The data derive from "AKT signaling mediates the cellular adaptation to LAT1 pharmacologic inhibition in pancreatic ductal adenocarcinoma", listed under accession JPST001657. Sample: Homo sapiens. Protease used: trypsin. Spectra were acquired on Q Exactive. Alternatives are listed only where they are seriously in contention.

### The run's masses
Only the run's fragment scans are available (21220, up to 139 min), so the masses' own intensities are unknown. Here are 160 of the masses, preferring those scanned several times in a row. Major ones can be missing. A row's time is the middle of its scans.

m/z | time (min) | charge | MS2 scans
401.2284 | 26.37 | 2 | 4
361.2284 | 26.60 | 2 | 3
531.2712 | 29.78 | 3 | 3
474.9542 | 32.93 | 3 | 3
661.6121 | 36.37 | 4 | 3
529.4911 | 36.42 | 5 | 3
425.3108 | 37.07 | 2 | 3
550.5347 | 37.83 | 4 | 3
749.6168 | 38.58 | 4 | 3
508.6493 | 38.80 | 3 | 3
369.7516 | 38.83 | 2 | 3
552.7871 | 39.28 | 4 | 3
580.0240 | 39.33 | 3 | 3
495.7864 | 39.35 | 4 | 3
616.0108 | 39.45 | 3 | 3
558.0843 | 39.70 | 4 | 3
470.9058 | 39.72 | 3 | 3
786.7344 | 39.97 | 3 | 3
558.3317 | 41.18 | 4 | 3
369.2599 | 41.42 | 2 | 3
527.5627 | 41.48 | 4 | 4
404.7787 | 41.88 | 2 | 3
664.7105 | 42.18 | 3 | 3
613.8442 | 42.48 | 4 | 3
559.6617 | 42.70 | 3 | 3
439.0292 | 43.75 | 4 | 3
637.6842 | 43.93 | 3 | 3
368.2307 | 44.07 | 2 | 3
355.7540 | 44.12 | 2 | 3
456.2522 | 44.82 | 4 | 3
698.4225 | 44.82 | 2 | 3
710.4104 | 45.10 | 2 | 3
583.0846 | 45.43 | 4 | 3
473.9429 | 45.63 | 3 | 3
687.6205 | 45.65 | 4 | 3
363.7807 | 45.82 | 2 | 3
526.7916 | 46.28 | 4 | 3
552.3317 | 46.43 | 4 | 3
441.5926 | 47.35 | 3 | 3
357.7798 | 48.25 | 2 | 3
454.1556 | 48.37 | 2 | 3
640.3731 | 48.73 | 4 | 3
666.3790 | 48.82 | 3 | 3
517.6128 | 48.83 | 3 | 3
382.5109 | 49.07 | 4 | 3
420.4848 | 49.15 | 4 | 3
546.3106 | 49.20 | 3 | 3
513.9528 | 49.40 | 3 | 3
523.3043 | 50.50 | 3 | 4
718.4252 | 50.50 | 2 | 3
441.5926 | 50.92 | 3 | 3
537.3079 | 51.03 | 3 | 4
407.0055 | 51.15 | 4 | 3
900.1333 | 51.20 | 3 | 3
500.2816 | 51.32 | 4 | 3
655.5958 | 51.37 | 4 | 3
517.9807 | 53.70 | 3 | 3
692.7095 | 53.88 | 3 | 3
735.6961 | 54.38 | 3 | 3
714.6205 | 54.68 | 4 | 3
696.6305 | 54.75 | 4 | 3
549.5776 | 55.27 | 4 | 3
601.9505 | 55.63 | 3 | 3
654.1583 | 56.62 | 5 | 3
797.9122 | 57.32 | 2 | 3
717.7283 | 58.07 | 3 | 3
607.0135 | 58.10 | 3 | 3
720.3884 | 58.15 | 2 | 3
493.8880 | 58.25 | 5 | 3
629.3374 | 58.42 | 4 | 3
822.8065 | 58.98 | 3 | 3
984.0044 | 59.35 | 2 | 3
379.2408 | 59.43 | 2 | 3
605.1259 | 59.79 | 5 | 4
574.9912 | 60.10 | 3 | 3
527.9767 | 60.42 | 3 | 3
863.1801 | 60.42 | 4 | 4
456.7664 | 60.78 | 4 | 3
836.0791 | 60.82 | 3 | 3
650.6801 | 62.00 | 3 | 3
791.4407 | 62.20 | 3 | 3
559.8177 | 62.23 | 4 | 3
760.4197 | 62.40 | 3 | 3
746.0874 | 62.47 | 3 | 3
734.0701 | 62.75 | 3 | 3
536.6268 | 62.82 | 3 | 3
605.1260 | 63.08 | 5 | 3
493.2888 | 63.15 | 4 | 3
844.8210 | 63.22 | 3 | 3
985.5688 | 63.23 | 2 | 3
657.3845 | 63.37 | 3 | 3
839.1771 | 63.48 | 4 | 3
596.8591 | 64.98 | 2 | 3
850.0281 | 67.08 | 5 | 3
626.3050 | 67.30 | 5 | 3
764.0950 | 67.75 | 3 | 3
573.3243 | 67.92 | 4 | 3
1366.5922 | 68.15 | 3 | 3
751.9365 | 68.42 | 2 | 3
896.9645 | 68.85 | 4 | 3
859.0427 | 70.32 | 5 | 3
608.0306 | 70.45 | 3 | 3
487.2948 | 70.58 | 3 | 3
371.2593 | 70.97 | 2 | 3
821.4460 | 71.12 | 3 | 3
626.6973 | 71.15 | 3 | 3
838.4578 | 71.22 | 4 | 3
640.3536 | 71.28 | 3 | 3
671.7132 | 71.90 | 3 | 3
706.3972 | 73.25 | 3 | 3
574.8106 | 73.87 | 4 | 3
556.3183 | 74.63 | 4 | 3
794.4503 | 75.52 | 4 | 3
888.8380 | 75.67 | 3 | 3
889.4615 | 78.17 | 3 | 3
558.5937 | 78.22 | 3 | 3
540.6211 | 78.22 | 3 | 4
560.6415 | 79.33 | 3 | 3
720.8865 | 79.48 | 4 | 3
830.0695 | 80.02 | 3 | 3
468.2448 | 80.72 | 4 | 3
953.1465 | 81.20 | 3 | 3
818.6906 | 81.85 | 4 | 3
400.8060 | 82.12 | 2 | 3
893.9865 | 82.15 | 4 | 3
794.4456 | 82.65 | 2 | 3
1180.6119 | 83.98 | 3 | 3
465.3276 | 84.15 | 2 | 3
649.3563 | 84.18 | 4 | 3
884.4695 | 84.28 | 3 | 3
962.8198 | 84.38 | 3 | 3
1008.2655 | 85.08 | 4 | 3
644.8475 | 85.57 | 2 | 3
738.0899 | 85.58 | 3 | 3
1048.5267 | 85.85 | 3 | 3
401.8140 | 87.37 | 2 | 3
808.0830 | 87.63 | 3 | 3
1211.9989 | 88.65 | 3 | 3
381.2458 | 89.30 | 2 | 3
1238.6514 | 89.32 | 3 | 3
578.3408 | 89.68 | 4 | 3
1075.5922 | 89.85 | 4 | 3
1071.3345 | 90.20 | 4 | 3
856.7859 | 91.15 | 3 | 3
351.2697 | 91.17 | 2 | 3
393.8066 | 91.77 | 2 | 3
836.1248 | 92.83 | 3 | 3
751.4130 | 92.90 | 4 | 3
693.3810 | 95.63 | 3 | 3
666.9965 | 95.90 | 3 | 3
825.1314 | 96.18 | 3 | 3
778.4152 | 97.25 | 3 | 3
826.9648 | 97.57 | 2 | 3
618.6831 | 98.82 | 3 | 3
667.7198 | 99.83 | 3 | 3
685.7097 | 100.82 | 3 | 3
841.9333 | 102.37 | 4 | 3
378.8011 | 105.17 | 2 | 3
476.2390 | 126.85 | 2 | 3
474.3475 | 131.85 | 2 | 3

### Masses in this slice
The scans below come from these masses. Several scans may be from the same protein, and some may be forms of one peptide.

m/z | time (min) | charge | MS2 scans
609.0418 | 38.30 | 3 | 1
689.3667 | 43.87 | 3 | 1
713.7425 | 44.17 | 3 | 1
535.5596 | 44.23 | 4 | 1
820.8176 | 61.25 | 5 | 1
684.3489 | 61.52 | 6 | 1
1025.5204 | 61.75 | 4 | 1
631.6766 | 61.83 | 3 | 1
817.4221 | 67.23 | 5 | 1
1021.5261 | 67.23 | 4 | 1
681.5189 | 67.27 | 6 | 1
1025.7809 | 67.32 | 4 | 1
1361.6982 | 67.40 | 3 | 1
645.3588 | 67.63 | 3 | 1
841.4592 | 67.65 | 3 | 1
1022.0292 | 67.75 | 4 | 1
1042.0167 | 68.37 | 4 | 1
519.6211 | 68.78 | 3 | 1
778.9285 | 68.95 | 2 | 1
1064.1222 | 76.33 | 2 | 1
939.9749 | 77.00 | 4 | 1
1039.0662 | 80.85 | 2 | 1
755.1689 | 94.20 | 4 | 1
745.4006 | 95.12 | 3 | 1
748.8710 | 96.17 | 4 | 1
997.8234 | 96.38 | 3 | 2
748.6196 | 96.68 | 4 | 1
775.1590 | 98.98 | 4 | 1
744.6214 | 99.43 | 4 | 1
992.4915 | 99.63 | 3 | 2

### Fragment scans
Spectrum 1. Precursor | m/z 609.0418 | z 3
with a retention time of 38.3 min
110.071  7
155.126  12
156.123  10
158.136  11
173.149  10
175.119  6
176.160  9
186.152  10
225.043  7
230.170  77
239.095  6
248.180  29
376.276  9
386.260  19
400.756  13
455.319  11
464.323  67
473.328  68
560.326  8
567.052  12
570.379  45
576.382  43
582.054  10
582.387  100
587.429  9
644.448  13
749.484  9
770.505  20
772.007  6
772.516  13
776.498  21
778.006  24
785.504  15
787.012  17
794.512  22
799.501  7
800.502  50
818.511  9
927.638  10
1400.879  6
Peak labels: 230.170 (tag ion), 376.276 (y1), 400.756 (b4-H3PO4(2+)), 455.319 (y2-H2O), 464.323 (y4(2+)), 473.328 (y2), 576.382 (precursor-H3PO4(3+)), 587.429 (b1), 644.448 (b2), 800.502 (b4-H3PO4), 927.638 (y4)
Shortlist:
* (tmt)-K(tmt)GSS(ph)PK(tmt)PK(tmt), 95%
Source protein: G patch domain-containing protein 8 (GPATCH8, Q9UKJ3)

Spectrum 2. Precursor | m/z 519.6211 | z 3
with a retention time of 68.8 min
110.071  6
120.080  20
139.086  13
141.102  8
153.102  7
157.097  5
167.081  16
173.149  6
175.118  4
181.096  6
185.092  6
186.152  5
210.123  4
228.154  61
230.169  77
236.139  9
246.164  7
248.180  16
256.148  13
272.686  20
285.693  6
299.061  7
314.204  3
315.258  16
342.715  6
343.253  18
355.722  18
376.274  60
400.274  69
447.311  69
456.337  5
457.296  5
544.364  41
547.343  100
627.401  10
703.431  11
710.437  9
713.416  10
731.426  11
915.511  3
Peak labels: 120.080 (imm F), 157.097 (internal PS-CO), 167.081 (internal PS-H2O), 185.092 (internal PS), 230.169 (tag ion), 272.686 (y3(2+)), 314.204 (y4-H3PO4(2+)), 315.258 (a1), 343.253 (b1), 376.274 (y1), 400.274 (b2), 447.311 (y2), 544.364 (y3), 547.343 (b3), 627.401 (y4-H3PO4), 703.431 (a5), 713.416 (b5-H2O), 731.426 (b5), 915.511 (b7-H3PO4)
Shortlist:
* (tmt)-IGFPSTT(ph)PAK(tmt), 90%
* (tmt)-IGFPST(ph)TPAK(tmt), 5%
Source protein: CAP-Gly domain-containing linker protein 1 (CLIP1, P30622)

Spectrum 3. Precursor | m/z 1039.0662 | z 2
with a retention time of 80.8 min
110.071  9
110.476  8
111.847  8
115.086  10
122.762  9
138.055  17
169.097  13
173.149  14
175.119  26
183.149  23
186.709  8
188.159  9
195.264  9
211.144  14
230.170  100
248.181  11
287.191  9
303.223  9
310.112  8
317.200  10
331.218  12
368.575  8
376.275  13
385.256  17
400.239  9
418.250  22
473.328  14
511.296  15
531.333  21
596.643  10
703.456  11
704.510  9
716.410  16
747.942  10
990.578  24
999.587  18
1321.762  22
Peak labels: 175.119 (y1), 230.170 (tag ion), 303.223 (a1), 331.218 (b1), 385.256 (y3), 400.239 (b2-H2O), 418.250 (b2), 511.296 (y5-H3PO4), 531.333 (b3), 716.410 (b5)
Shortlist:
* (tmt)-TSLQGLTGTPLVAGS(ph)PIR, 80%
* (tmt)-TSLQGLTGT(ph)PLVAGSPIR, 5%
Source protein: Insulin gene enhancer protein ISL-2 (ISL2, Q96A47)

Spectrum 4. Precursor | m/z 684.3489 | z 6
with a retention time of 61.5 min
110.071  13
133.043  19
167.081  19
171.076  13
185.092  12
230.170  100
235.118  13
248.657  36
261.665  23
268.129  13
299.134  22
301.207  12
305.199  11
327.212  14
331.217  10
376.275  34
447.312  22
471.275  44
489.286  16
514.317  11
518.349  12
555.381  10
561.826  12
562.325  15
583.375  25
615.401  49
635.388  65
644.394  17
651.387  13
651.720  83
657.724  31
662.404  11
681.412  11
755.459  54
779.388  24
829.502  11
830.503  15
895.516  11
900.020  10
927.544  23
Peak labels: 133.043 (imm C(cam)), 230.170 (tag ion), 299.134 (internal PSN), 301.207 (b1), 376.275 (y1), 447.312 (y2), 471.275 (b3-H3PO4), 518.349 (y3), 583.375 (internal PQK(tmt)), 615.401 (y4), 681.412 (b5-H3PO4), 755.459 (y10(2+)), 779.388 (b5), 895.516 (internal PQK(tmt)PSQ), 927.544 (y7)
Shortlist:
* (tmt)-ATS(ph)PLC(cam)TSTASM(ox)VSSSPSTPSNIPQK(tmt)PSQPAAK(tmt) via the M+2 peak, 50%
* (tmt)-ATS(ph)PLC(cam)TSTASM(ox)VSSSPSTPSN(deam)IPQK(tmt)PSQPAAK(tmt) via the M+1 peak, 30%
* (tmt)-AT(ph)SPLC(cam)TSTASM(ox)VSSSPSTPSNIPQK(tmt)PSQPAAK(tmt) via the M+2 peak, 5%
Source protein: CAP-Gly domain-containing linker protein 1 (CLIP1, P30622)

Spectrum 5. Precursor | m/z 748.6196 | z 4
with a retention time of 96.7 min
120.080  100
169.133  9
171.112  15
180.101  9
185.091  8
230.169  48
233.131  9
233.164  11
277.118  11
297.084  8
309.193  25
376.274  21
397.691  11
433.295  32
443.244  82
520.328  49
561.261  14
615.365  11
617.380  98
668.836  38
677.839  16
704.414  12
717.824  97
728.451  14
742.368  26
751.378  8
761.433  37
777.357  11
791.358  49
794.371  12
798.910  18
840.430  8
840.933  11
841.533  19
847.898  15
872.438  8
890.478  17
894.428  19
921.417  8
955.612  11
Peak labels: 120.080 (imm F), 185.091 (internal SP), 230.169 (tag ion), 277.118 (internal FE), 309.193 (y4(2+)), 376.274 (y1), 397.691 (b5(2+)), 433.295 (y2), 443.244 (b3-H3PO4), 520.328 (y3), 561.261 (b8(2+)), 617.380 (y4), 668.836 (b11-H3PO4(2+)), 704.414 (y5), 717.824 (b11(2+)), 742.368 (b12-H3PO4(2+)), 761.433 (y6), 791.358 (b12(2+)), 794.371 (b5), 798.910 (b13-H3PO4(2+)), 847.898 (b13(2+)), 872.438 (b14-H3PO4(2+)), 890.478 (y7), 921.417 (b14(2+))
Shortlist:
* (tmt)-SGS(ph)PRPTEPTDFLM(ox)LFEGSPSGK(tmt), 90%
* (tmt)-S(ph)GSPRPTEPTDFLM(ox)LFEGSPSGK(tmt), 10%
Source protein: Centrosomal protein of 131 kDa (CEP131, Q9UPN4)

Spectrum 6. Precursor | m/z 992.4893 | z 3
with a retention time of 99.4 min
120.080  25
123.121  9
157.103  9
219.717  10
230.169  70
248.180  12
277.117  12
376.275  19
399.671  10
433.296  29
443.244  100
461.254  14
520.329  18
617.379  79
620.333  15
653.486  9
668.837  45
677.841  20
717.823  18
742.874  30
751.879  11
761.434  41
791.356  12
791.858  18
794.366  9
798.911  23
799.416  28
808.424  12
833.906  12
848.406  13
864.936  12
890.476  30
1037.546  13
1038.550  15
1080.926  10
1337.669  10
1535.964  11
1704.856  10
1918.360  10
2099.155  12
Relative to scan 5, this peptide measures about 16.00 Da lighter. Shared peaks include scan 5's b11(2+), b12(2+), y1, y2, y3, y4, y6 and y7.
Peak labels: 120.080 (imm F), 230.169 (tag ion), 277.117 (internal FE), 376.275 (y1), 433.296 (y2), 443.244 (b3-H3PO4), 520.329 (y3), 617.379 (y4), 668.837 (b11-H3PO4(2+)), 717.823 (b11(2+)), 761.434 (y6), 791.356 (b12(2+)), 791.858 (b12(2+) M+1), 794.366 (b5), 798.911 (b13-H3PO4(2+)), 799.416 (b13-H3PO4(2+) M+1), 890.476 (y7), 1037.546 (y8), 1038.550 (y8 M+1)
Shortlist:
* (tmt)-SGS(ph)PRPTEPTDFLMLFEGSPSGK(tmt), 85%
* (tmt)-SGSPRPTEPT(ph)DFLMLFEGSPSGK(tmt), 5%
Source protein: Centrosomal protein of 131 kDa (CEP131, Q9UPN4)

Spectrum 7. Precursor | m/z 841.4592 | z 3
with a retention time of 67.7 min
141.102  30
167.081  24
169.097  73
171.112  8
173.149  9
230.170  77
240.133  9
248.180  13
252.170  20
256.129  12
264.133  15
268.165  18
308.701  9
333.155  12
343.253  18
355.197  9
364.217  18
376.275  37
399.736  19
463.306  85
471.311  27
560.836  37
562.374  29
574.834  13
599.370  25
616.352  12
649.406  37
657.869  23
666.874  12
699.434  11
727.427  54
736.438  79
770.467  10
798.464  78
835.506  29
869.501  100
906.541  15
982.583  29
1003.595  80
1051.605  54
Peak labels: 141.102 (internal AP-CO), 169.097 (internal AP), 171.112 (internal AV), 230.170 (tag ion), 240.133 (internal APA), 268.165 (internal PAV), 343.253 (b1), 355.197 (internal PAVS), 376.275 (y1), 463.306 (y2), 471.311 (b2), 562.374 (y3), 599.370 (b3), 649.406 (y4), 699.434 (a4), 727.427 (b4), 736.438 (y5), 770.467 (a5), 798.464 (b5), 835.506 (y6), 869.501 (b6), 906.541 (y7), 982.583 (b7), 1003.595 (y8), 1051.605 (b8-H3PO4)
Shortlist:
* (tmt)-LQQQAALS(ph)PTTAPAVSSVSK(tmt), 98%
Source protein: Transcriptional repressor p66-beta (GATAD2B, Q8WXI9)

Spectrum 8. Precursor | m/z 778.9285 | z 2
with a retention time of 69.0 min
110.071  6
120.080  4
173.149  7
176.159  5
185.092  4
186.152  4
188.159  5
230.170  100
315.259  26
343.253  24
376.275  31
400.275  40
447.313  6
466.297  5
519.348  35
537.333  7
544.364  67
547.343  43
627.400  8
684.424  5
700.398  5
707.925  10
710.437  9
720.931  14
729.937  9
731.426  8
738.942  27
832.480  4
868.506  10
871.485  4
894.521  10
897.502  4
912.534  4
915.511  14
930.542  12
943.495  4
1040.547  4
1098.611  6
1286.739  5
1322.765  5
The same neutral mass as scan 2, at another charge and at about the same time. The peaks in common include scan 2's b1, b2, b3, b5, y1, y2 and y3.
Peak labels: 120.080 (imm F), 185.092 (internal PS), 230.170 (tag ion), 315.259 (a1), 343.253 (b1), 376.275 (y1), 400.275 (b2), 447.313 (y2), 519.348 (a3), 544.364 (y3), 547.343 (b3), 627.400 (y4-H3PO4), 729.937 (precursor-H3PO4(2+)), 731.426 (b5), 832.480 (b6), 912.534 (y7-H3PO4), 915.511 (b7-H3PO4)
Shortlist:
* (tmt)-IGFPSTT(ph)PAK(tmt), 98%
Source protein: CAP-Gly domain-containing linker protein 1 (CLIP1, P30622)

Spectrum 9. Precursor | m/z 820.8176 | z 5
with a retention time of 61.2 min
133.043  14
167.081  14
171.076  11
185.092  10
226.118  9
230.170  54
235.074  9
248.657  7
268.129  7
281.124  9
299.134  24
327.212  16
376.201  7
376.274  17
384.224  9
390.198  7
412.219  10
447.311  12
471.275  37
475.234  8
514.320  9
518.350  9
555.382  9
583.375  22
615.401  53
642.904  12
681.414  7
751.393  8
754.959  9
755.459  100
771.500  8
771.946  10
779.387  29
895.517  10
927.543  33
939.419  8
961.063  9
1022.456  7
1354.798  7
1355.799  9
Peak labels: 133.043 (imm C(cam)), 167.081 (internal SP-H2O), 185.092 (internal SP), 226.118 (internal PQ), 230.170 (tag ion), 235.074 (internal SM(ox)), 281.124 (internal PSN-H2O), 299.134 (internal PSN), 376.274 (y1), 412.219 (internal PSNI), 447.311 (y2), 471.275 (b3-H3PO4), 518.350 (y3), 583.375 (internal PQK(tmt)), 615.401 (y4), 642.904 (y8(2+)), 681.414 (b5-H3PO4), 751.393 (a5), 755.459 (y10(2+)), 779.387 (b5), 895.517 (internal PQK(tmt)PSQ), 927.543 (y7), 939.419 (b6), 961.063 (y14(2+)), 1022.456 (b7-H2O)
Shortlist:
* (tmt)-ATS(ph)PLC(cam)TSTASM(ox)VSSSPSTPSNIPQK(tmt)PSQPAAK(tmt) via the M+1 peak, 75%
* (tmt)-AT(ph)SPLC(cam)TSTASM(ox)VSSSPSTPSNIPQK(tmt)PSQPAAK(tmt) via the M+1 peak, 10%
Source protein: CAP-Gly domain-containing linker protein 1 (CLIP1, P30622)

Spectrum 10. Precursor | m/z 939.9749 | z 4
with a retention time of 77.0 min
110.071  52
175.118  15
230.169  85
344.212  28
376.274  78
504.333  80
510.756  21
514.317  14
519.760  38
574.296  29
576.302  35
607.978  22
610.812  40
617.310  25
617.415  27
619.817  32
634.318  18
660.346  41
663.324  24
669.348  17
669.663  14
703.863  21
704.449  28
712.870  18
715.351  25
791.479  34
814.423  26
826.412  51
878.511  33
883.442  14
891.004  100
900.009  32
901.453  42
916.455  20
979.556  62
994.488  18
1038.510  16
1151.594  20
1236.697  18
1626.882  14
Peak labels: 110.071 (imm H), 230.169 (tag ion), 344.212 (b1), 376.274 (y1), 504.333 (y2), 510.756 (b7-H2O(2+)), 519.760 (b7(2+)), 576.302 (b8(2+)), 610.812 (b9-H2O(2+)), 617.415 (y3), 619.817 (b9(2+)), 660.346 (b10-H2O(2+)), 669.348 (b10(2+)), 703.863 (b11-H2O(2+)), 704.449 (y4), 712.870 (b11(2+)), 715.351 (b4), 791.479 (y5), 814.423 (b5), 826.412 (b14-H3PO4(2+)), 878.511 (y6), 883.442 (b6-H2O), 901.453 (b6), 979.556 (y7), 1038.510 (b7), 1151.594 (b8), 1236.697 (y10)
Shortlist:
* (tmt)-NQENVSHLSVSSAS(ph)PTSSVASAAGSITSSSLQK(tmt), 50%
* (tmt)-NQENVSHLS(ph)VSSASPTSSVASAAGSITSSSLQK(tmt), 20%
* (tmt)-NQENVSHLSVS(ph)SASPTSSVASAAGSITSSSLQK(tmt), 10%
* (tmt)-NQENVSHLSVSS(ph)ASPTSSVASAAGSITSSSLQK(tmt), 10%
Source protein: Protein AF-10 (MLLT10, P55197)

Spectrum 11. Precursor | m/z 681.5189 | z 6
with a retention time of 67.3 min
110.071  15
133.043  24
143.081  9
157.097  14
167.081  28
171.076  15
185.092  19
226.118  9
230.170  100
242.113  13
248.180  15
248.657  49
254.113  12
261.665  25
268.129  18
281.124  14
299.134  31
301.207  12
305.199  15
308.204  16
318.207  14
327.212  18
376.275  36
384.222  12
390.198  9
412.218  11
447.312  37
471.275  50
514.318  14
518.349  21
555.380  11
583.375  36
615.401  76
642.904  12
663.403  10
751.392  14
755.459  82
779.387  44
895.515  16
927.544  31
Peak labels: 133.043 (imm C(cam)), 143.081 (internal AA), 157.097 (internal SP-CO), 167.081 (internal SP-H2O), 185.092 (internal SP), 226.118 (internal PQ), 230.170 (tag ion), 281.124 (internal PSN-H2O), 299.134 (internal PSN), 301.207 (b1), 308.204 (y4(2+)), 376.275 (y1), 412.218 (internal PSNI), 447.312 (y2), 471.275 (b3-H3PO4), 518.349 (y3), 583.375 (internal PQK(tmt)), 615.401 (y4), 642.904 (y8(2+)), 751.392 (a5), 755.459 (y10(2+)), 779.387 (b5), 895.515 (internal PQK(tmt)PSQ), 927.544 (y7)
Shortlist:
* (tmt)-ATS(ph)PLC(cam)TSTASMVSSSPSTPSNIPQK(tmt)PSQPAAK(tmt) via the M+1 peak, 70%
* (tmt)-AT(ph)SPLC(cam)TSTASMVSSSPSTPSNIPQK(tmt)PSQPAAK(tmt) via the M+1 peak, 10%
* (tmt)-ATS(ph)PLC(cam)TSTASMVSSSPSTPSN(deam)IPQK(tmt)PSQPAAK(tmt), 10%
Source protein: CAP-Gly domain-containing linker protein 1 (CLIP1, P30622)

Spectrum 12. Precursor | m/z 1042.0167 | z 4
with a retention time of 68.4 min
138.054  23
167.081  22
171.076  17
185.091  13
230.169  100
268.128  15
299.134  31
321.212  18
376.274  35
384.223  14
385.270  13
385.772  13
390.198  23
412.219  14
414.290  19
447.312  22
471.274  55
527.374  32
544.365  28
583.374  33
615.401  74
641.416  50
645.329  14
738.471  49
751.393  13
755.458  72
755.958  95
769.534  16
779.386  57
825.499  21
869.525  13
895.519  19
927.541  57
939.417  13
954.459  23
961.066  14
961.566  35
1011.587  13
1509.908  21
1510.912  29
Peak labels: 230.169 (tag ion), 299.134 (internal PSN), 376.274 (y1), 412.219 (internal PSNI), 447.312 (y2), 471.274 (b3-H3PO4), 583.374 (internal PQK(tmt)), 615.401 (y4), 751.393 (a5), 755.458 (y10(2+)), 755.958 (y10(2+) M+1), 779.386 (b5), 895.519 (internal PQK(tmt)PSQ), 927.541 (y7), 939.417 (b6), 961.066 (y14(2+)), 961.566 (y14(2+) M+1), 1011.587 (y15(2+)), 1509.908 (y10), 1510.912 (y10 M+1)
Shortlist:
* (tmt)-ATS(ph)PLC(cam)TSTASMVSSS(ph)PSTPSNIPQK(tmt)PSQPAAK(tmt) via the M+2 peak, 30%
* (tmt)-ATS(ph)PLC(cam)TSTASMVSSSPS(ph)TPSNIPQK(tmt)PSQPAAK(tmt) via the M+2 peak, 10%
* (tmt)-ATS(ph)PLC(cam)TS(ph)TASMVSSSPSTPSNIPQK(tmt)PSQPAAK(tmt) via the M+2 peak, 10%
* (tmt)-ATS(ph)PLC(cam)TSTAS(ph)MVSSSPSTPSNIPQK(tmt)PSQPAAK(tmt) via the M+2 peak, 5%
Source protein: CAP-Gly domain-containing linker protein 1 (CLIP1, P30622), if the peptide is right

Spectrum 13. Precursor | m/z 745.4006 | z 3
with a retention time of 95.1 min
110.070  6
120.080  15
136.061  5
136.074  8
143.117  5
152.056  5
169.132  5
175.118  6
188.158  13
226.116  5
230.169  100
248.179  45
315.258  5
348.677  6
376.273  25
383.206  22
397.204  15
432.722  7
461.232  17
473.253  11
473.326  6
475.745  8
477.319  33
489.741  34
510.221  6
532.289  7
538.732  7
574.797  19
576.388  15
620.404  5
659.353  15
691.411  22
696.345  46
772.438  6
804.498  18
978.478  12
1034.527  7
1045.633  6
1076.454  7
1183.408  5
Peak labels: 226.116 (internal PAG), 230.169 (tag ion), 376.273 (y1), 473.253 (b3), 477.319 (y2), 576.388 (y3), 691.411 (y4), 696.345 (b6-H3PO4), 804.498 (y5), 978.478 (b10-H3PO4), 1045.633 (y8), 1076.454 (b10)
Shortlist:
* (tmt)-GEGPGS(ph)PAGGLGALLDVTK(tmt), 99%
Source protein: Protein odd-skipped-related 1 (OSR1, Q8TAX0)

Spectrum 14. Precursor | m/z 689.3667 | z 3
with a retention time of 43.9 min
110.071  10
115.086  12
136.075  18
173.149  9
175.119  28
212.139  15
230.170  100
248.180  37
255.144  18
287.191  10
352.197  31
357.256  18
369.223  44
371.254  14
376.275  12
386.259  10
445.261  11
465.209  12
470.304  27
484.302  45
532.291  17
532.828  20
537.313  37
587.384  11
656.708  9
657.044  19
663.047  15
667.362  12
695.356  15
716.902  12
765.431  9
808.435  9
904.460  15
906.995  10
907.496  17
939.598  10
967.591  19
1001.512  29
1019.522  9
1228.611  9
Peak labels: 175.119 (y1), 230.170 (tag ion), 255.144 (y2-NH3), 287.191 (b1), 352.197 (y3-NH3), 369.223 (y3), 371.254 (b3(2+)), 484.302 (b5(2+)), 532.828 (b6(2+)), 537.313 (y5), 656.708 (precursor-H3PO4(3+)), 657.044 (precursor-H3PO4(3+) M+1), 904.460 (y10-H3PO4), 939.598 (a5), 967.591 (b5), 1001.512 (y11-H3PO4)
Shortlist:
* (tmt)-GPK(tmt)PEPPGSGS(ph)PAPPR, 75%
* (tmt)-GPK(tmt)PEPPGS(ph)GSPAPPR, 15%
Source protein: G patch domain-containing protein 8 (GPATCH8, Q9UKJ3)

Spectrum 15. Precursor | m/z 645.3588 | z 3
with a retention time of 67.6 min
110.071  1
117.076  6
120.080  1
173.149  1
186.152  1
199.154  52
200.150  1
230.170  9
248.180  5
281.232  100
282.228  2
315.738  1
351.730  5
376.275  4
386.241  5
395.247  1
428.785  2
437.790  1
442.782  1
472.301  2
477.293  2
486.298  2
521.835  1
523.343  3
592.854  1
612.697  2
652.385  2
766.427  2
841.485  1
Peak labels: 120.080 (imm F), 230.170 (tag ion), 351.730 (b2(2+)), 376.275 (y1), 386.241 (b3-H3PO4(2+)), 442.782 (b4-H3PO4(2+)), 486.298 (b5-H3PO4(2+)), 523.343 (y2), 592.854 (b7-H3PO4(2+)), 612.697 (precursor-H3PO4(3+)), 652.385 (y3), 766.427 (y4)
Shortlist:
* (tmt)-K(tmt)DS(ph)LSVNEFK(tmt), 80%
* (tmt)-K(tmt)DSLS(ph)VNEFK(tmt), 5%
Source protein: Protein S100-A13 (S100A13, Q99584)

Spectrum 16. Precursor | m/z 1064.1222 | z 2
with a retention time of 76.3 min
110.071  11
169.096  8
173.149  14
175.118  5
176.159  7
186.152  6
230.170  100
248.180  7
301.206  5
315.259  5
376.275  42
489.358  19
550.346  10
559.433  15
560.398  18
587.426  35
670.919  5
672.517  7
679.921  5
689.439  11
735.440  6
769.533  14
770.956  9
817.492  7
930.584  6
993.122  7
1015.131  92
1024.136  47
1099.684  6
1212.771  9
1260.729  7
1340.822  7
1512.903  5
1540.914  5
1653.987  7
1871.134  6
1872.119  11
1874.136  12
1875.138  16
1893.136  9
Peak labels: 230.170 (tag ion), 376.275 (y1), 489.358 (y2), 550.346 (b7-H3PO4(2+)), 559.433 (a1), 560.398 (y3), 587.426 (b1), 670.919 (b9-H3PO4(2+)), 672.517 (a2), 689.439 (y4), 735.440 (b10-H3PO4(2+)), 769.533 (b3-H3PO4), 770.956 (b11-H3PO4(2+)), 817.492 (y5), 930.584 (y6), 1015.131 (precursor-H3PO4(2+)), 1099.684 (b7-H3PO4), 1212.771 (b8-H3PO4), 1260.729 (y10), 1340.822 (b9-H3PO4), 1540.914 (b11-H3PO4), 1653.987 (b12-H3PO4)
Shortlist:
* (tmt)-K(tmt)IS(ph)GTTALQEALK(tmt), 98%
Source protein: CAP-Gly domain-containing linker protein 1 (CLIP1, P30622) (or a close relative)

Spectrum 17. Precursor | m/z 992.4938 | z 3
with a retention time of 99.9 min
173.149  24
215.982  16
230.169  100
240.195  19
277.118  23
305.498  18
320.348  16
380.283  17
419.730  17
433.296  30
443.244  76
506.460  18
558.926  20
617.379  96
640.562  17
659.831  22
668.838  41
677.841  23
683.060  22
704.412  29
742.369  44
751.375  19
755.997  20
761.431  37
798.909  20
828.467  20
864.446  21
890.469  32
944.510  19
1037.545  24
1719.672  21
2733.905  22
Same precursor as scan 6. Shared peaks include that scan's y2, y4, y6, y7 and y8.
Peak labels: 230.169 (tag ion), 277.118 (internal FE), 433.296 (y2), 443.244 (b3-H3PO4), 617.379 (y4), 668.838 (b11-H3PO4(2+)), 704.412 (y5), 742.369 (b12-H3PO4(2+)), 761.431 (y6), 798.909 (b13-H3PO4(2+)), 890.469 (y7), 1037.545 (y8)
Shortlist:
* (tmt)-SGS(ph)PRPTEPTDFLMLFEGSPSGK(tmt), 90%
* (tmt)-S(ph)GSPRPTEPTDFLMLFEGSPSGK(tmt), 5%
Source protein: Centrosomal protein of 131 kDa (CEP131, Q9UPN4)

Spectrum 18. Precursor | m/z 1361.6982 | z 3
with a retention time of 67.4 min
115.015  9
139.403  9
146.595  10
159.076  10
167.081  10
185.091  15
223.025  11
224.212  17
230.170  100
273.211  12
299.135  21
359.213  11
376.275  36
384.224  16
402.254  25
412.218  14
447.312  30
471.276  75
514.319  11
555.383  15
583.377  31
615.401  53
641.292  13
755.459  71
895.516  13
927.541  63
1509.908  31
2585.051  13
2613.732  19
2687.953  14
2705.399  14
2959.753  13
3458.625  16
Peak labels: 159.076 (internal AS), 167.081 (internal SP-H2O), 185.091 (internal SP), 230.170 (tag ion), 273.211 (a1), 299.135 (internal PSN), 376.275 (y1), 402.254 (b2), 412.218 (internal PSNI), 447.312 (y2), 471.276 (b3-H3PO4), 583.377 (internal PQK(tmt)), 615.401 (y4), 755.459 (y10(2+)), 895.516 (internal PQK(tmt)PSQ), 927.541 (y7), 1509.908 (y10)
Shortlist:
* (tmt)-ATS(ph)PLC(cam)TSTASMVSSSPSTPSNIPQK(tmt)PSQPAAK(tmt), 35%
Source protein: CAP-Gly domain-containing linker protein 1 (CLIP1, P30622), if the peptide is right

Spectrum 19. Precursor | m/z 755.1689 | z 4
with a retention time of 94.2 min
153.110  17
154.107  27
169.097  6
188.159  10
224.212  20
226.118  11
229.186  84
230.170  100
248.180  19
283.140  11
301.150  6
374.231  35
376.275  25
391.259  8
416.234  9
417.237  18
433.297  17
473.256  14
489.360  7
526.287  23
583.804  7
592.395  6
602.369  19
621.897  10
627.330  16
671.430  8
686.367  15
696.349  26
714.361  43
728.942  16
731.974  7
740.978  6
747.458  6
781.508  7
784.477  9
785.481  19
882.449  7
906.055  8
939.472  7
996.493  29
Peak labels: 226.118 (internal PAG), 230.170 (tag ion), 283.140 (internal PAGG), 376.275 (y1), 416.234 (b2), 473.256 (b3), 602.369 (y3), 621.897 (y7-H3PO4(2+)), 627.330 (b5), 671.430 (y8-H3PO4(2+)), 686.367 (a6), 696.349 (b6-H2O), 714.361 (b6), 728.942 (y9-H3PO4(2+)), 784.477 (y5-H3PO4), 785.481 (y10-H3PO4(2+)), 882.449 (b8), 906.055 (y13-H3PO4(2+)), 939.472 (b9), 996.493 (b10)
Shortlist:
* (tmt)-GEGPGSPAGGLGALLDVTK(tmt)LS(ph)PEK(tmt), 95%
Source protein: Protein odd-skipped-related 1 (OSR1, Q8TAX0)

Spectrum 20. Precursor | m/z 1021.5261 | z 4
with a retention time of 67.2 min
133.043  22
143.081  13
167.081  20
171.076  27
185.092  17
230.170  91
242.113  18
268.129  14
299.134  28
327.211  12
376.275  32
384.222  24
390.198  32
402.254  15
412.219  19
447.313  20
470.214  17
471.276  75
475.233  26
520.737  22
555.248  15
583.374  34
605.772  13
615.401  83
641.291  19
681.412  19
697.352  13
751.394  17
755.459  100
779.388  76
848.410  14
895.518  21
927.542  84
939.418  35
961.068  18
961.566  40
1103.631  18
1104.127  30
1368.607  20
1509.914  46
Peak labels: 133.043 (imm C(cam)), 143.081 (internal AA), 167.081 (internal SP-H2O), 185.092 (internal SP), 230.170 (tag ion), 299.134 (internal PSN), 376.275 (y1), 402.254 (b2), 412.219 (internal PSNI), 447.313 (y2), 471.276 (b3-H3PO4), 583.374 (internal PQK(tmt)), 615.401 (y4), 681.412 (b5-H3PO4), 751.394 (a5), 755.459 (y10(2+)), 779.388 (b5), 895.518 (internal PQK(tmt)PSQ), 927.542 (y7), 939.418 (b6), 961.068 (y14(2+)), 961.566 (y14(2+) M+1), 1103.631 (y17(2+)), 1104.127 (y17(2+) M+1), 1368.607 (b11-H2O), 1509.914 (y10)
Shortlist:
* (tmt)-ATS(ph)PLC(cam)TSTASMVSSSPSTPSNIPQK(tmt)PSQPAAK(tmt), 90%
Source protein: CAP-Gly domain-containing linker protein 1 (CLIP1, P30622)

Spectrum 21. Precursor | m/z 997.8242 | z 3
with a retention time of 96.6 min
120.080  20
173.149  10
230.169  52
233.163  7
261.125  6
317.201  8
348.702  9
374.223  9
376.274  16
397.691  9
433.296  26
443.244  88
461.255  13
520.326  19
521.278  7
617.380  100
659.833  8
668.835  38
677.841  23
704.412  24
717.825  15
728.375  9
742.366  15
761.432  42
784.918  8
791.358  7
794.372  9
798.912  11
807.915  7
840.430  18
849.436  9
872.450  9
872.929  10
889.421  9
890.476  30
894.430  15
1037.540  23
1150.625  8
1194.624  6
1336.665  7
The same neutral mass as scan 5, in a different charge state and at about the same time. Shared peaks include that scan's b12(2+), y1, y2, y3, y4, y5, y6 and y7.
Peak labels: 120.080 (imm F), 230.169 (tag ion), 261.125 (internal LM(ox)), 317.201 (b1), 348.702 (b5-H3PO4(2+)), 374.223 (b2), 376.274 (y1), 397.691 (b5(2+)), 433.296 (y2), 443.244 (b3-H3PO4), 520.326 (y3), 521.278 (internal FLM(ox)L), 617.380 (y4), 668.835 (b11-H3PO4(2+)), 704.412 (y5), 717.825 (b11(2+)), 742.366 (b12-H3PO4(2+)), 761.432 (y6), 791.358 (b12(2+)), 794.372 (b5), 798.912 (b13-H3PO4(2+)), 890.476 (y7), 1037.540 (y8), 1150.625 (y9), 1336.665 (b11-H3PO4)
Shortlist:
* (tmt)-SGS(ph)PRPTEPTDFLM(ox)LFEGSPSGK(tmt), 98%
Source protein: Centrosomal protein of 131 kDa (CEP131, Q9UPN4)

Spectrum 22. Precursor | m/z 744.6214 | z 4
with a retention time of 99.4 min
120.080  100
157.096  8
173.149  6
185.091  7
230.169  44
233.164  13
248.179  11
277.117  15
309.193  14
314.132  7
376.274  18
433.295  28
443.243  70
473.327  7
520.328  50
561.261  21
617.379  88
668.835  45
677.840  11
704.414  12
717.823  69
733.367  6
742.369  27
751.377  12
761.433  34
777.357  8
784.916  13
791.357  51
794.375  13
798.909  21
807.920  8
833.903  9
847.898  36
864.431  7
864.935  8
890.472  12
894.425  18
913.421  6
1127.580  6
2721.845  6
The same neutral mass as scan 17, at another charge and at about the same time. Recurring here: scan 17's y2, y4, y5, y6 and y7.
Peak labels: 120.080 (imm F), 157.096 (internal SP-CO), 185.091 (internal SP), 230.169 (tag ion), 277.117 (internal FE), 309.193 (y4(2+)), 314.132 (internal PTD), 376.274 (y1), 433.295 (y2), 443.243 (b3-H3PO4), 520.328 (y3), 561.261 (b8(2+)), 617.379 (y4), 668.835 (b11-H3PO4(2+)), 704.414 (y5), 717.823 (b11(2+)), 742.369 (b12-H3PO4(2+)), 761.433 (y6), 791.357 (b12(2+)), 794.375 (b5), 798.909 (b13-H3PO4(2+)), 847.898 (b13(2+)), 864.431 (b14-H3PO4(2+)), 864.935 (b14-H3PO4(2+) M+1), 890.472 (y7), 913.421 (b14(2+))
Shortlist:
* (tmt)-SGS(ph)PRPTEPTDFLMLFEGSPSGK(tmt), 90%
* (tmt)-S(ph)GSPRPTEPTDFLMLFEGSPSGK(tmt), 10%
Source protein: Centrosomal protein of 131 kDa (CEP131, Q9UPN4)

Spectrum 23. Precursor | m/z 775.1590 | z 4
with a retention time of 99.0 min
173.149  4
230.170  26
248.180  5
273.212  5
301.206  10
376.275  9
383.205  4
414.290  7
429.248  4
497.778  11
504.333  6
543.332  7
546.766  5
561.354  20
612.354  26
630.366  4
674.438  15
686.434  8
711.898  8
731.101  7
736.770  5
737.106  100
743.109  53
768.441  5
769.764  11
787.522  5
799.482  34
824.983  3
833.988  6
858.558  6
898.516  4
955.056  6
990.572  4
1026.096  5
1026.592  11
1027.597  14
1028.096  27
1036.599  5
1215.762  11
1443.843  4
Peak labels: 230.170 (tag ion), 273.212 (a1), 301.206 (b1), 376.275 (y1), 414.290 (b2), 561.354 (y3), 674.438 (y4), 787.522 (y5)
Shortlist:
* (tmt)-AIC(cam)VYGAGDLNWMLQNHHLLANK(tmt) via the M+1 peak, 85%

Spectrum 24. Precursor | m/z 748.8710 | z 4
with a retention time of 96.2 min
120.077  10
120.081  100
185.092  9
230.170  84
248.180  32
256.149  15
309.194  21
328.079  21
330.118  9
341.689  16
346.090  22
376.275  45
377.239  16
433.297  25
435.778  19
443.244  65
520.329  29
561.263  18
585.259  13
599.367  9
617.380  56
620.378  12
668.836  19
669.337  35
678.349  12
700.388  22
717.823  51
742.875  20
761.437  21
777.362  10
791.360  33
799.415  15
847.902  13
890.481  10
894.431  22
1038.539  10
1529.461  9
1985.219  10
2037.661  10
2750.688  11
Peak labels: 120.081 (imm F), 185.092 (internal SP), 230.170 (tag ion), 309.194 (y4(2+)), 376.275 (y1), 433.297 (y2), 443.244 (b3-H3PO4), 520.329 (y3), 561.263 (b8(2+)), 599.367 (y4-H2O), 617.380 (y4), 668.836 (b11-H3PO4(2+)), 669.337 (b11-H3PO4(2+) M+1), 717.823 (b11(2+)), 761.437 (y6), 791.360 (b12(2+)), 847.902 (b13(2+)), 890.481 (y7)
Shortlist:
* (tmt)-SGS(ph)PRPTEPTDFLM(ox)LFEGSPSGK(tmt) via the M+1 peak, 90%
* (tmt)-S(ph)GSPRPTEPTDFLM(ox)LFEGSPSGK(tmt) via the M+1 peak, 5%
Source protein: Centrosomal protein of 131 kDa (CEP131, Q9UPN4)

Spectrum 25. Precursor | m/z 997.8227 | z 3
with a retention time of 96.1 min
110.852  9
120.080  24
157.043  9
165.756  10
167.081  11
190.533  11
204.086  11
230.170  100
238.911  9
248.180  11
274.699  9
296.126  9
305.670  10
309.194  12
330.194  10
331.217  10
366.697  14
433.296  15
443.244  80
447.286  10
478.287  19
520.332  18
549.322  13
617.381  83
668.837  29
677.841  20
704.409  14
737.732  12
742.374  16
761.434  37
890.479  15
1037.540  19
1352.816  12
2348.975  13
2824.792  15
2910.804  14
Same neutral mass as scan 5, in a different charge state. Shared peaks include scan 5's y2, y3, y4, y4(2+), y5, y6 and y7.
Peak labels: 120.080 (imm F), 230.170 (tag ion), 309.194 (y4(2+)), 433.296 (y2), 443.244 (b3-H3PO4), 520.332 (y3), 617.381 (y4), 668.837 (b11-H3PO4(2+)), 704.409 (y5), 742.374 (b12-H3PO4(2+)), 761.434 (y6), 890.479 (y7), 1037.540 (y8)
Shortlist:
* (tmt)-SGS(ph)PRPTEPTDFLM(ox)LFEGSPSGK(tmt), 85%
Source protein: Centrosomal protein of 131 kDa (CEP131, Q9UPN4)

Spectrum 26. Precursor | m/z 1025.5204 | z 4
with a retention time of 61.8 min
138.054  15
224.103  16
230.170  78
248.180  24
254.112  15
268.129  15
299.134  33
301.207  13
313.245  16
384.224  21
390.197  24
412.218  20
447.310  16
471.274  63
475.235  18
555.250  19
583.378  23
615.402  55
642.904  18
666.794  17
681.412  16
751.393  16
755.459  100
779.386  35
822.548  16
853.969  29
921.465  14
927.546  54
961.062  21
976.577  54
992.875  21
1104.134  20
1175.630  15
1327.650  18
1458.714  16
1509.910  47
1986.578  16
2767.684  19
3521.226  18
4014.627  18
Compared with scan 20, the neutral mass is about 15.98 Da heavier. The peaks in common include that scan's b5, y2, y4, y7, y10, y10(2+) and y14(2+).
Peak labels: 230.170 (tag ion), 299.134 (internal PSN), 301.207 (b1), 412.218 (internal PSNI), 447.310 (y2), 471.274 (b3-H3PO4), 583.378 (internal PQK(tmt)), 615.402 (y4), 642.904 (y8(2+)), 681.412 (b5-H3PO4), 751.393 (a5), 755.459 (y10(2+)), 779.386 (b5), 927.546 (y7), 961.062 (y14(2+)), 1509.910 (y10)
Shortlist:
* (tmt)-ATS(ph)PLC(cam)TSTASM(ox)VSSSPSTPSNIPQK(tmt)PSQPAAK(tmt), 80%
* (tmt)-AT(ph)SPLC(cam)TSTASM(ox)VSSSPSTPSNIPQK(tmt)PSQPAAK(tmt), 10%
Source protein: CAP-Gly domain-containing linker protein 1 (CLIP1, P30622)

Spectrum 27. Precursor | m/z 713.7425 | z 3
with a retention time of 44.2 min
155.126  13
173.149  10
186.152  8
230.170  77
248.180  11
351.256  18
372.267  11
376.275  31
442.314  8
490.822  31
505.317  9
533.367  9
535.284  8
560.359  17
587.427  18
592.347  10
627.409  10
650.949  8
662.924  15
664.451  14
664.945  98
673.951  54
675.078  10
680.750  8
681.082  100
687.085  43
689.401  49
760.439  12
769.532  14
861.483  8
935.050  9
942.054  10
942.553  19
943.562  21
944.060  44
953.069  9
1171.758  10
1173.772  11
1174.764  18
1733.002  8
Peak labels: 230.170 (tag ion), 372.267 (b2(2+)), 376.275 (y1), 490.822 (b5-H3PO4(2+)), 505.317 (y2), 587.427 (b1), 592.347 (y3), 681.082 (precursor-H3PO4(3+)), 689.401 (y4), 760.439 (y5), 861.483 (y6)
Shortlist:
* (tmt)-K(tmt)RPAS(ph)LSTAPSEK(tmt), 98%
Source protein: Centrosomal protein of 131 kDa (CEP131, Q9UPN4)

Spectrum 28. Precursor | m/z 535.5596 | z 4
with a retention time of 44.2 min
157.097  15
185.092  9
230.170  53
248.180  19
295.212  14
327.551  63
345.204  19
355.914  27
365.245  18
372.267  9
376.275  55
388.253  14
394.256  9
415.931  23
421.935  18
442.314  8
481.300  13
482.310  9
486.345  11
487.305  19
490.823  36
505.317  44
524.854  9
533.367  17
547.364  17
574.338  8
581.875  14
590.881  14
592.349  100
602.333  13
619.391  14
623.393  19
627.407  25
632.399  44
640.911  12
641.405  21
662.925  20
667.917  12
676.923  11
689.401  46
The same neutral mass as scan 27, at another charge and at about the same time. Recurring here: that scan's b2(2+), y1, y2, y3 and y4.
Peak labels: 157.097 (internal PS-CO), 185.092 (internal PS), 230.170 (tag ion), 345.204 (y4(2+)), 372.267 (b2(2+)), 376.275 (y1), 487.305 (y2-H2O), 490.823 (b5-H3PO4(2+)), 505.317 (y2), 547.364 (b6-H3PO4(2+)), 574.338 (y3-H2O), 590.881 (b7-H3PO4(2+)), 592.349 (y3), 641.405 (b8-H3PO4(2+)), 676.923 (b9-H3PO4(2+)), 689.401 (y4)
Shortlist:
* (tmt)-K(tmt)RPAS(ph)LSTAPSEK(tmt), 98%
Source protein: Centrosomal protein of 131 kDa (CEP131, Q9UPN4)

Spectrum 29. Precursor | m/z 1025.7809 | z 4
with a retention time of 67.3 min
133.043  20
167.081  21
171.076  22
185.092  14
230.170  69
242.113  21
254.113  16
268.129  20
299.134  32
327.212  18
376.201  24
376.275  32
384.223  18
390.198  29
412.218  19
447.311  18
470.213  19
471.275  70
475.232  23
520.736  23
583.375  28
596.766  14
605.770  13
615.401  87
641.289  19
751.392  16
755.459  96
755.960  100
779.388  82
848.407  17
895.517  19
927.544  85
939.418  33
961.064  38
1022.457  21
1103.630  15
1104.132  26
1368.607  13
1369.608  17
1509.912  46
Peak labels: 133.043 (imm C(cam)), 167.081 (internal SP-H2O), 185.092 (internal SP), 230.170 (tag ion), 299.134 (internal PSN), 376.275 (y1), 412.218 (internal PSNI), 447.311 (y2), 471.275 (b3-H3PO4), 583.375 (internal PQK(tmt)), 615.401 (y4), 751.392 (a5), 755.459 (y10(2+)), 755.960 (y10(2+) M+1), 779.388 (b5), 895.517 (internal PQK(tmt)PSQ), 927.544 (y7), 939.418 (b6), 961.064 (y14(2+)), 1022.457 (b7-H2O), 1103.630 (y17(2+)), 1104.132 (y17(2+) M+1), 1368.607 (b11-H2O), 1369.608 (b11-H2O M+1), 1509.912 (y10)
Shortlist:
* (tmt)-ATS(ph)PLC(cam)TSTASM(ox)VSSSPSTPSNIPQK(tmt)PSQPAAK(tmt) via the M+1 peak, 75%
* (tmt)-AT(ph)SPLC(cam)TSTASM(ox)VSSSPSTPSNIPQK(tmt)PSQPAAK(tmt) via the M+1 peak, 10%
Source protein: CAP-Gly domain-containing linker protein 1 (CLIP1, P30622)

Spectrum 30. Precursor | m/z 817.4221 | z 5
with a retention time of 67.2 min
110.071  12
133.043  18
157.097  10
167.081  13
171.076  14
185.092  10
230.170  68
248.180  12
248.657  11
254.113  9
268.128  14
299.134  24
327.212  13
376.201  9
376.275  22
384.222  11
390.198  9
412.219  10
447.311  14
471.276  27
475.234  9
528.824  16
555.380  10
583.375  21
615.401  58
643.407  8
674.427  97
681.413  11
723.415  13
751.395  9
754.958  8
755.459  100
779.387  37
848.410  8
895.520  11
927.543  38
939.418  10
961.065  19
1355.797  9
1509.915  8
Same neutral mass as scan 20, at another charge and at about the same time. Shared peaks include scan 20's b6, y1, y2, y4, y7, y10, y10(2+) and y14(2+).
Peak labels: 133.043 (imm C(cam)), 157.097 (internal SP-CO), 167.081 (internal SP-H2O), 185.092 (internal SP), 230.170 (tag ion), 299.134 (internal PSN), 376.275 (y1), 412.219 (internal PSNI), 447.311 (y2), 471.276 (b3-H3PO4), 583.375 (internal PQK(tmt)), 615.401 (y4), 681.413 (b5-H3PO4), 751.395 (a5), 755.459 (y10(2+)), 779.387 (b5), 895.520 (internal PQK(tmt)PSQ), 927.543 (y7), 939.418 (b6), 961.065 (y14(2+)), 1509.915 (y10)
Shortlist:
* (tmt)-ATS(ph)PLC(cam)TSTASMVSSSPSTPSNIPQK(tmt)PSQPAAK(tmt), 75%
* (tmt)-AT(ph)SPLC(cam)TSTASMVSSSPSTPSNIPQK(tmt)PSQPAAK(tmt), 15%
Source protein: CAP-Gly domain-containing linker protein 1 (CLIP1, P30622)

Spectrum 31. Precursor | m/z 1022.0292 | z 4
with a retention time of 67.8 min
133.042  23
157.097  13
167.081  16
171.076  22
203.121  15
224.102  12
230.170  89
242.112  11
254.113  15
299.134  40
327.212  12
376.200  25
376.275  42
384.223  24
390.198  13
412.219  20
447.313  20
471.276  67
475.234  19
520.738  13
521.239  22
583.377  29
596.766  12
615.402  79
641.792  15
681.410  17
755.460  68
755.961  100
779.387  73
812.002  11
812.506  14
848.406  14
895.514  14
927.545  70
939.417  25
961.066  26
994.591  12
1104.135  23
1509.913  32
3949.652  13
Peak labels: 133.042 (imm C(cam)), 230.170 (tag ion), 299.134 (internal PSN), 376.275 (y1), 412.219 (internal PSNI), 447.313 (y2), 471.276 (b3-H3PO4), 583.377 (internal PQK(tmt)), 615.402 (y4), 681.410 (b5-H3PO4), 755.460 (y10(2+)), 755.961 (y10(2+) M+1), 779.387 (b5), 812.002 (y11(2+)), 812.506 (y11(2+) M+1), 895.514 (internal PQK(tmt)PSQ), 927.545 (y7), 939.417 (b6), 961.066 (y14(2+)), 1509.913 (y10)
Shortlist:
* (tmt)-ATS(ph)PLC(cam)TSTASMVSSSPSTPSNIPQK(tmt)PSQPAAK(tmt) via the M+2 peak, 75%
* (tmt)-AT(ph)SPLC(cam)TSTASMVSSSPSTPSNIPQK(tmt)PSQPAAK(tmt) via the M+2 peak, 10%
Source protein: CAP-Gly domain-containing linker protein 1 (CLIP1, P30622)

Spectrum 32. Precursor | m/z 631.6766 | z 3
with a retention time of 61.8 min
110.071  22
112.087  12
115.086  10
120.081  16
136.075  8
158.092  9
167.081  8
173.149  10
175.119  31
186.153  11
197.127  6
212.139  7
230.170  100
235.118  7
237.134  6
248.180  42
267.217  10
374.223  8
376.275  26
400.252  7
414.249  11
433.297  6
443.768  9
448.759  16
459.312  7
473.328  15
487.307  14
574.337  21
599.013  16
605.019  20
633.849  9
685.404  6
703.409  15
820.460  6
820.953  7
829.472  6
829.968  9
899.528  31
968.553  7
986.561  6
Peak labels: 112.087 (imm R-NH3), 158.092 (y1-NH3), 175.119 (y1), 230.170 (tag ion), 374.223 (b2), 414.249 (b6(2+)), 448.759 (b7-H3PO4(2+)), 459.312 (a3), 487.307 (b3), 574.337 (b4), 599.013 (precursor-H3PO4(3+)), 633.849 (b11-H3PO4(2+)), 685.404 (y6-H2O), 703.409 (y6), 899.528 (y8), 968.553 (y9-H3PO4)
Shortlist:
* (tmt)-GSLSPRS(ph)PVSSLQIR, 98%
Source protein: Protein AF-10 (MLLT10, P55197)

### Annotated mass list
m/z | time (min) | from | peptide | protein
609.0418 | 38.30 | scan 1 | (tmt)-K(tmt)GSS(ph)PK(tmt)PK(tmt) | GPATCH8
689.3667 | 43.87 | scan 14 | (tmt)-GPK(tmt)PEPPGSGS(ph)PAPPR (site uncertain) | GPATCH8
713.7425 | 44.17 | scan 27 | (tmt)-K(tmt)RPAS(ph)LSTAPSEK(tmt) | CEP131
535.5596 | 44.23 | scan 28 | (tmt)-K(tmt)RPAS(ph)LSTAPSEK(tmt) | CEP131
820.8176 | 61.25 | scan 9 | (tmt)-ATS(ph)PLC(cam)TSTASM(ox)VSSSPSTPSNIPQK(tmt)PSQPAAK(tmt) via the M+1 peak (site uncertain) | CLIP1
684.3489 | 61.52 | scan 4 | (tmt)-ATS(ph)PLC(cam)TSTASM(ox)VSSSPSTPSNIPQK(tmt)PSQPAAK(tmt) via the M+2 peak (modification uncertain) | CLIP1
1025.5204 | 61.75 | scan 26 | (tmt)-ATS(ph)PLC(cam)TSTASM(ox)VSSSPSTPSNIPQK(tmt)PSQPAAK(tmt) (site uncertain) | CLIP1
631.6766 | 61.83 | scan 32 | (tmt)-GSLSPRS(ph)PVSSLQIR | MLLT10
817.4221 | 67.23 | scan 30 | (tmt)-ATS(ph)PLC(cam)TSTASMVSSSPSTPSNIPQK(tmt)PSQPAAK(tmt) (site uncertain) | CLIP1
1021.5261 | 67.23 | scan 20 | (tmt)-ATS(ph)PLC(cam)TSTASMVSSSPSTPSNIPQK(tmt)PSQPAAK(tmt) | CLIP1
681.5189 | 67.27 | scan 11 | (tmt)-ATS(ph)PLC(cam)TSTASMVSSSPSTPSNIPQK(tmt)PSQPAAK(tmt) via the M+1 peak (modification uncertain) | CLIP1
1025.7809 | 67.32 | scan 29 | (tmt)-ATS(ph)PLC(cam)TSTASM(ox)VSSSPSTPSNIPQK(tmt)PSQPAAK(tmt) via the M+1 peak (site uncertain) | CLIP1
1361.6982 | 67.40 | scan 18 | (tmt)-ATS(ph)PLC(cam)TSTASMVSSSPSTPSNIPQK(tmt)PSQPAAK(tmt) (only a guess) | CLIP1, if the peptide is right
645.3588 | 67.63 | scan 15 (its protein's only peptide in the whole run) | (tmt)-K(tmt)DS(ph)LSVNEFK(tmt) (site uncertain) | S100A13 (rests on one peptide)
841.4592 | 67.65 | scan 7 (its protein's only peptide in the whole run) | (tmt)-LQQQAALS(ph)PTTAPAVSSVSK(tmt) | GATAD2B (rests on one peptide)
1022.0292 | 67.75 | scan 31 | (tmt)-ATS(ph)PLC(cam)TSTASMVSSSPSTPSNIPQK(tmt)PSQPAAK(tmt) via the M+2 peak (site uncertain) | CLIP1
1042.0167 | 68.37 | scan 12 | (tmt)-ATS(ph)PLC(cam)TSTASMVSSS(ph)PSTPSNIPQK(tmt)PSQPAAK(tmt) via the M+2 peak (only a guess) | CLIP1, if the peptide is right
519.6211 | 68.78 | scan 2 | (tmt)-IGFPSTT(ph)PAK(tmt) (site uncertain) | CLIP1
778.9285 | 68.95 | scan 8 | (tmt)-IGFPSTT(ph)PAK(tmt) | CLIP1
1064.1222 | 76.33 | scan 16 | (tmt)-K(tmt)IS(ph)GTTALQEALK(tmt) | CLIP1 (or a close relative)
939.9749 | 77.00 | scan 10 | (tmt)-NQENVSHLSVSSAS(ph)PTSSVASAAGSITSSSLQK(tmt) (site uncertain) | MLLT10
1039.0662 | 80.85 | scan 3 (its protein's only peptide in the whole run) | (tmt)-TSLQGLTGTPLVAGS(ph)PIR (site uncertain) | ISL2 (rests on one peptide)
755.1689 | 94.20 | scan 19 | (tmt)-GEGPGSPAGGLGALLDVTK(tmt)LS(ph)PEK(tmt) | OSR1
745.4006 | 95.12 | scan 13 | (tmt)-GEGPGS(ph)PAGGLGALLDVTK(tmt) | OSR1
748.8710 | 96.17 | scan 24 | (tmt)-SGS(ph)PRPTEPTDFLM(ox)LFEGSPSGK(tmt) via the M+1 peak (site uncertain) | CEP131
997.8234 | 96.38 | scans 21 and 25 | (tmt)-SGS(ph)PRPTEPTDFLM(ox)LFEGSPSGK(tmt) | CEP131
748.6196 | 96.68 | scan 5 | (tmt)-SGS(ph)PRPTEPTDFLM(ox)LFEGSPSGK(tmt) (site uncertain) | CEP131
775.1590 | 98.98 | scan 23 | (tmt)-AIC(cam)VYGAGDLNWMLQNHHLLANK(tmt) via the M+1 peak | -
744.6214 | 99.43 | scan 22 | (tmt)-SGS(ph)PRPTEPTDFLMLFEGSPSGK(tmt) (site uncertain) | CEP131
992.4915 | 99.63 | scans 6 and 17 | (tmt)-SGS(ph)PRPTEPTDFLMLFEGSPSGK(tmt) (site uncertain) | CEP131

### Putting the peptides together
- Scans 1 and 14: 2 peptides of G patch domain-containing protein 8 (GPATCH8, Q9UKJ3). These scans cover residues 436-443 and 730-745 of its 1502 residues.
- Scans 2, 4, 8, 9, 11, 16, 20, 26, 29, 30 and 31: 3 peptides of CAP-Gly domain-containing linker protein 1 (CLIP1, P30622). These scans cover residues 145-177, 281-290 and 346-358 of its 1438 residues. 1 of the peptides could also come from a close relative. Scans 12 and 18 may belong here too.
- Scans 5, 6, 17, 21, 22, 24, 25, 27 and 28: 2 peptides of Centrosomal protein of 131 kDa (CEP131, Q9UPN4). These scans cover residues 87-122 of its 1083 residues.
- Scans 10 and 32: 2 peptides of Protein AF-10 (MLLT10, P55197). These scans cover residues 486-518 and 683-697 of its 1068 residues.
- Scans 13 and 19: 2 peptides of Protein odd-skipped-related 1 (OSR1, Q8TAX0). These scans cover residues 137-160 of its 266 residues.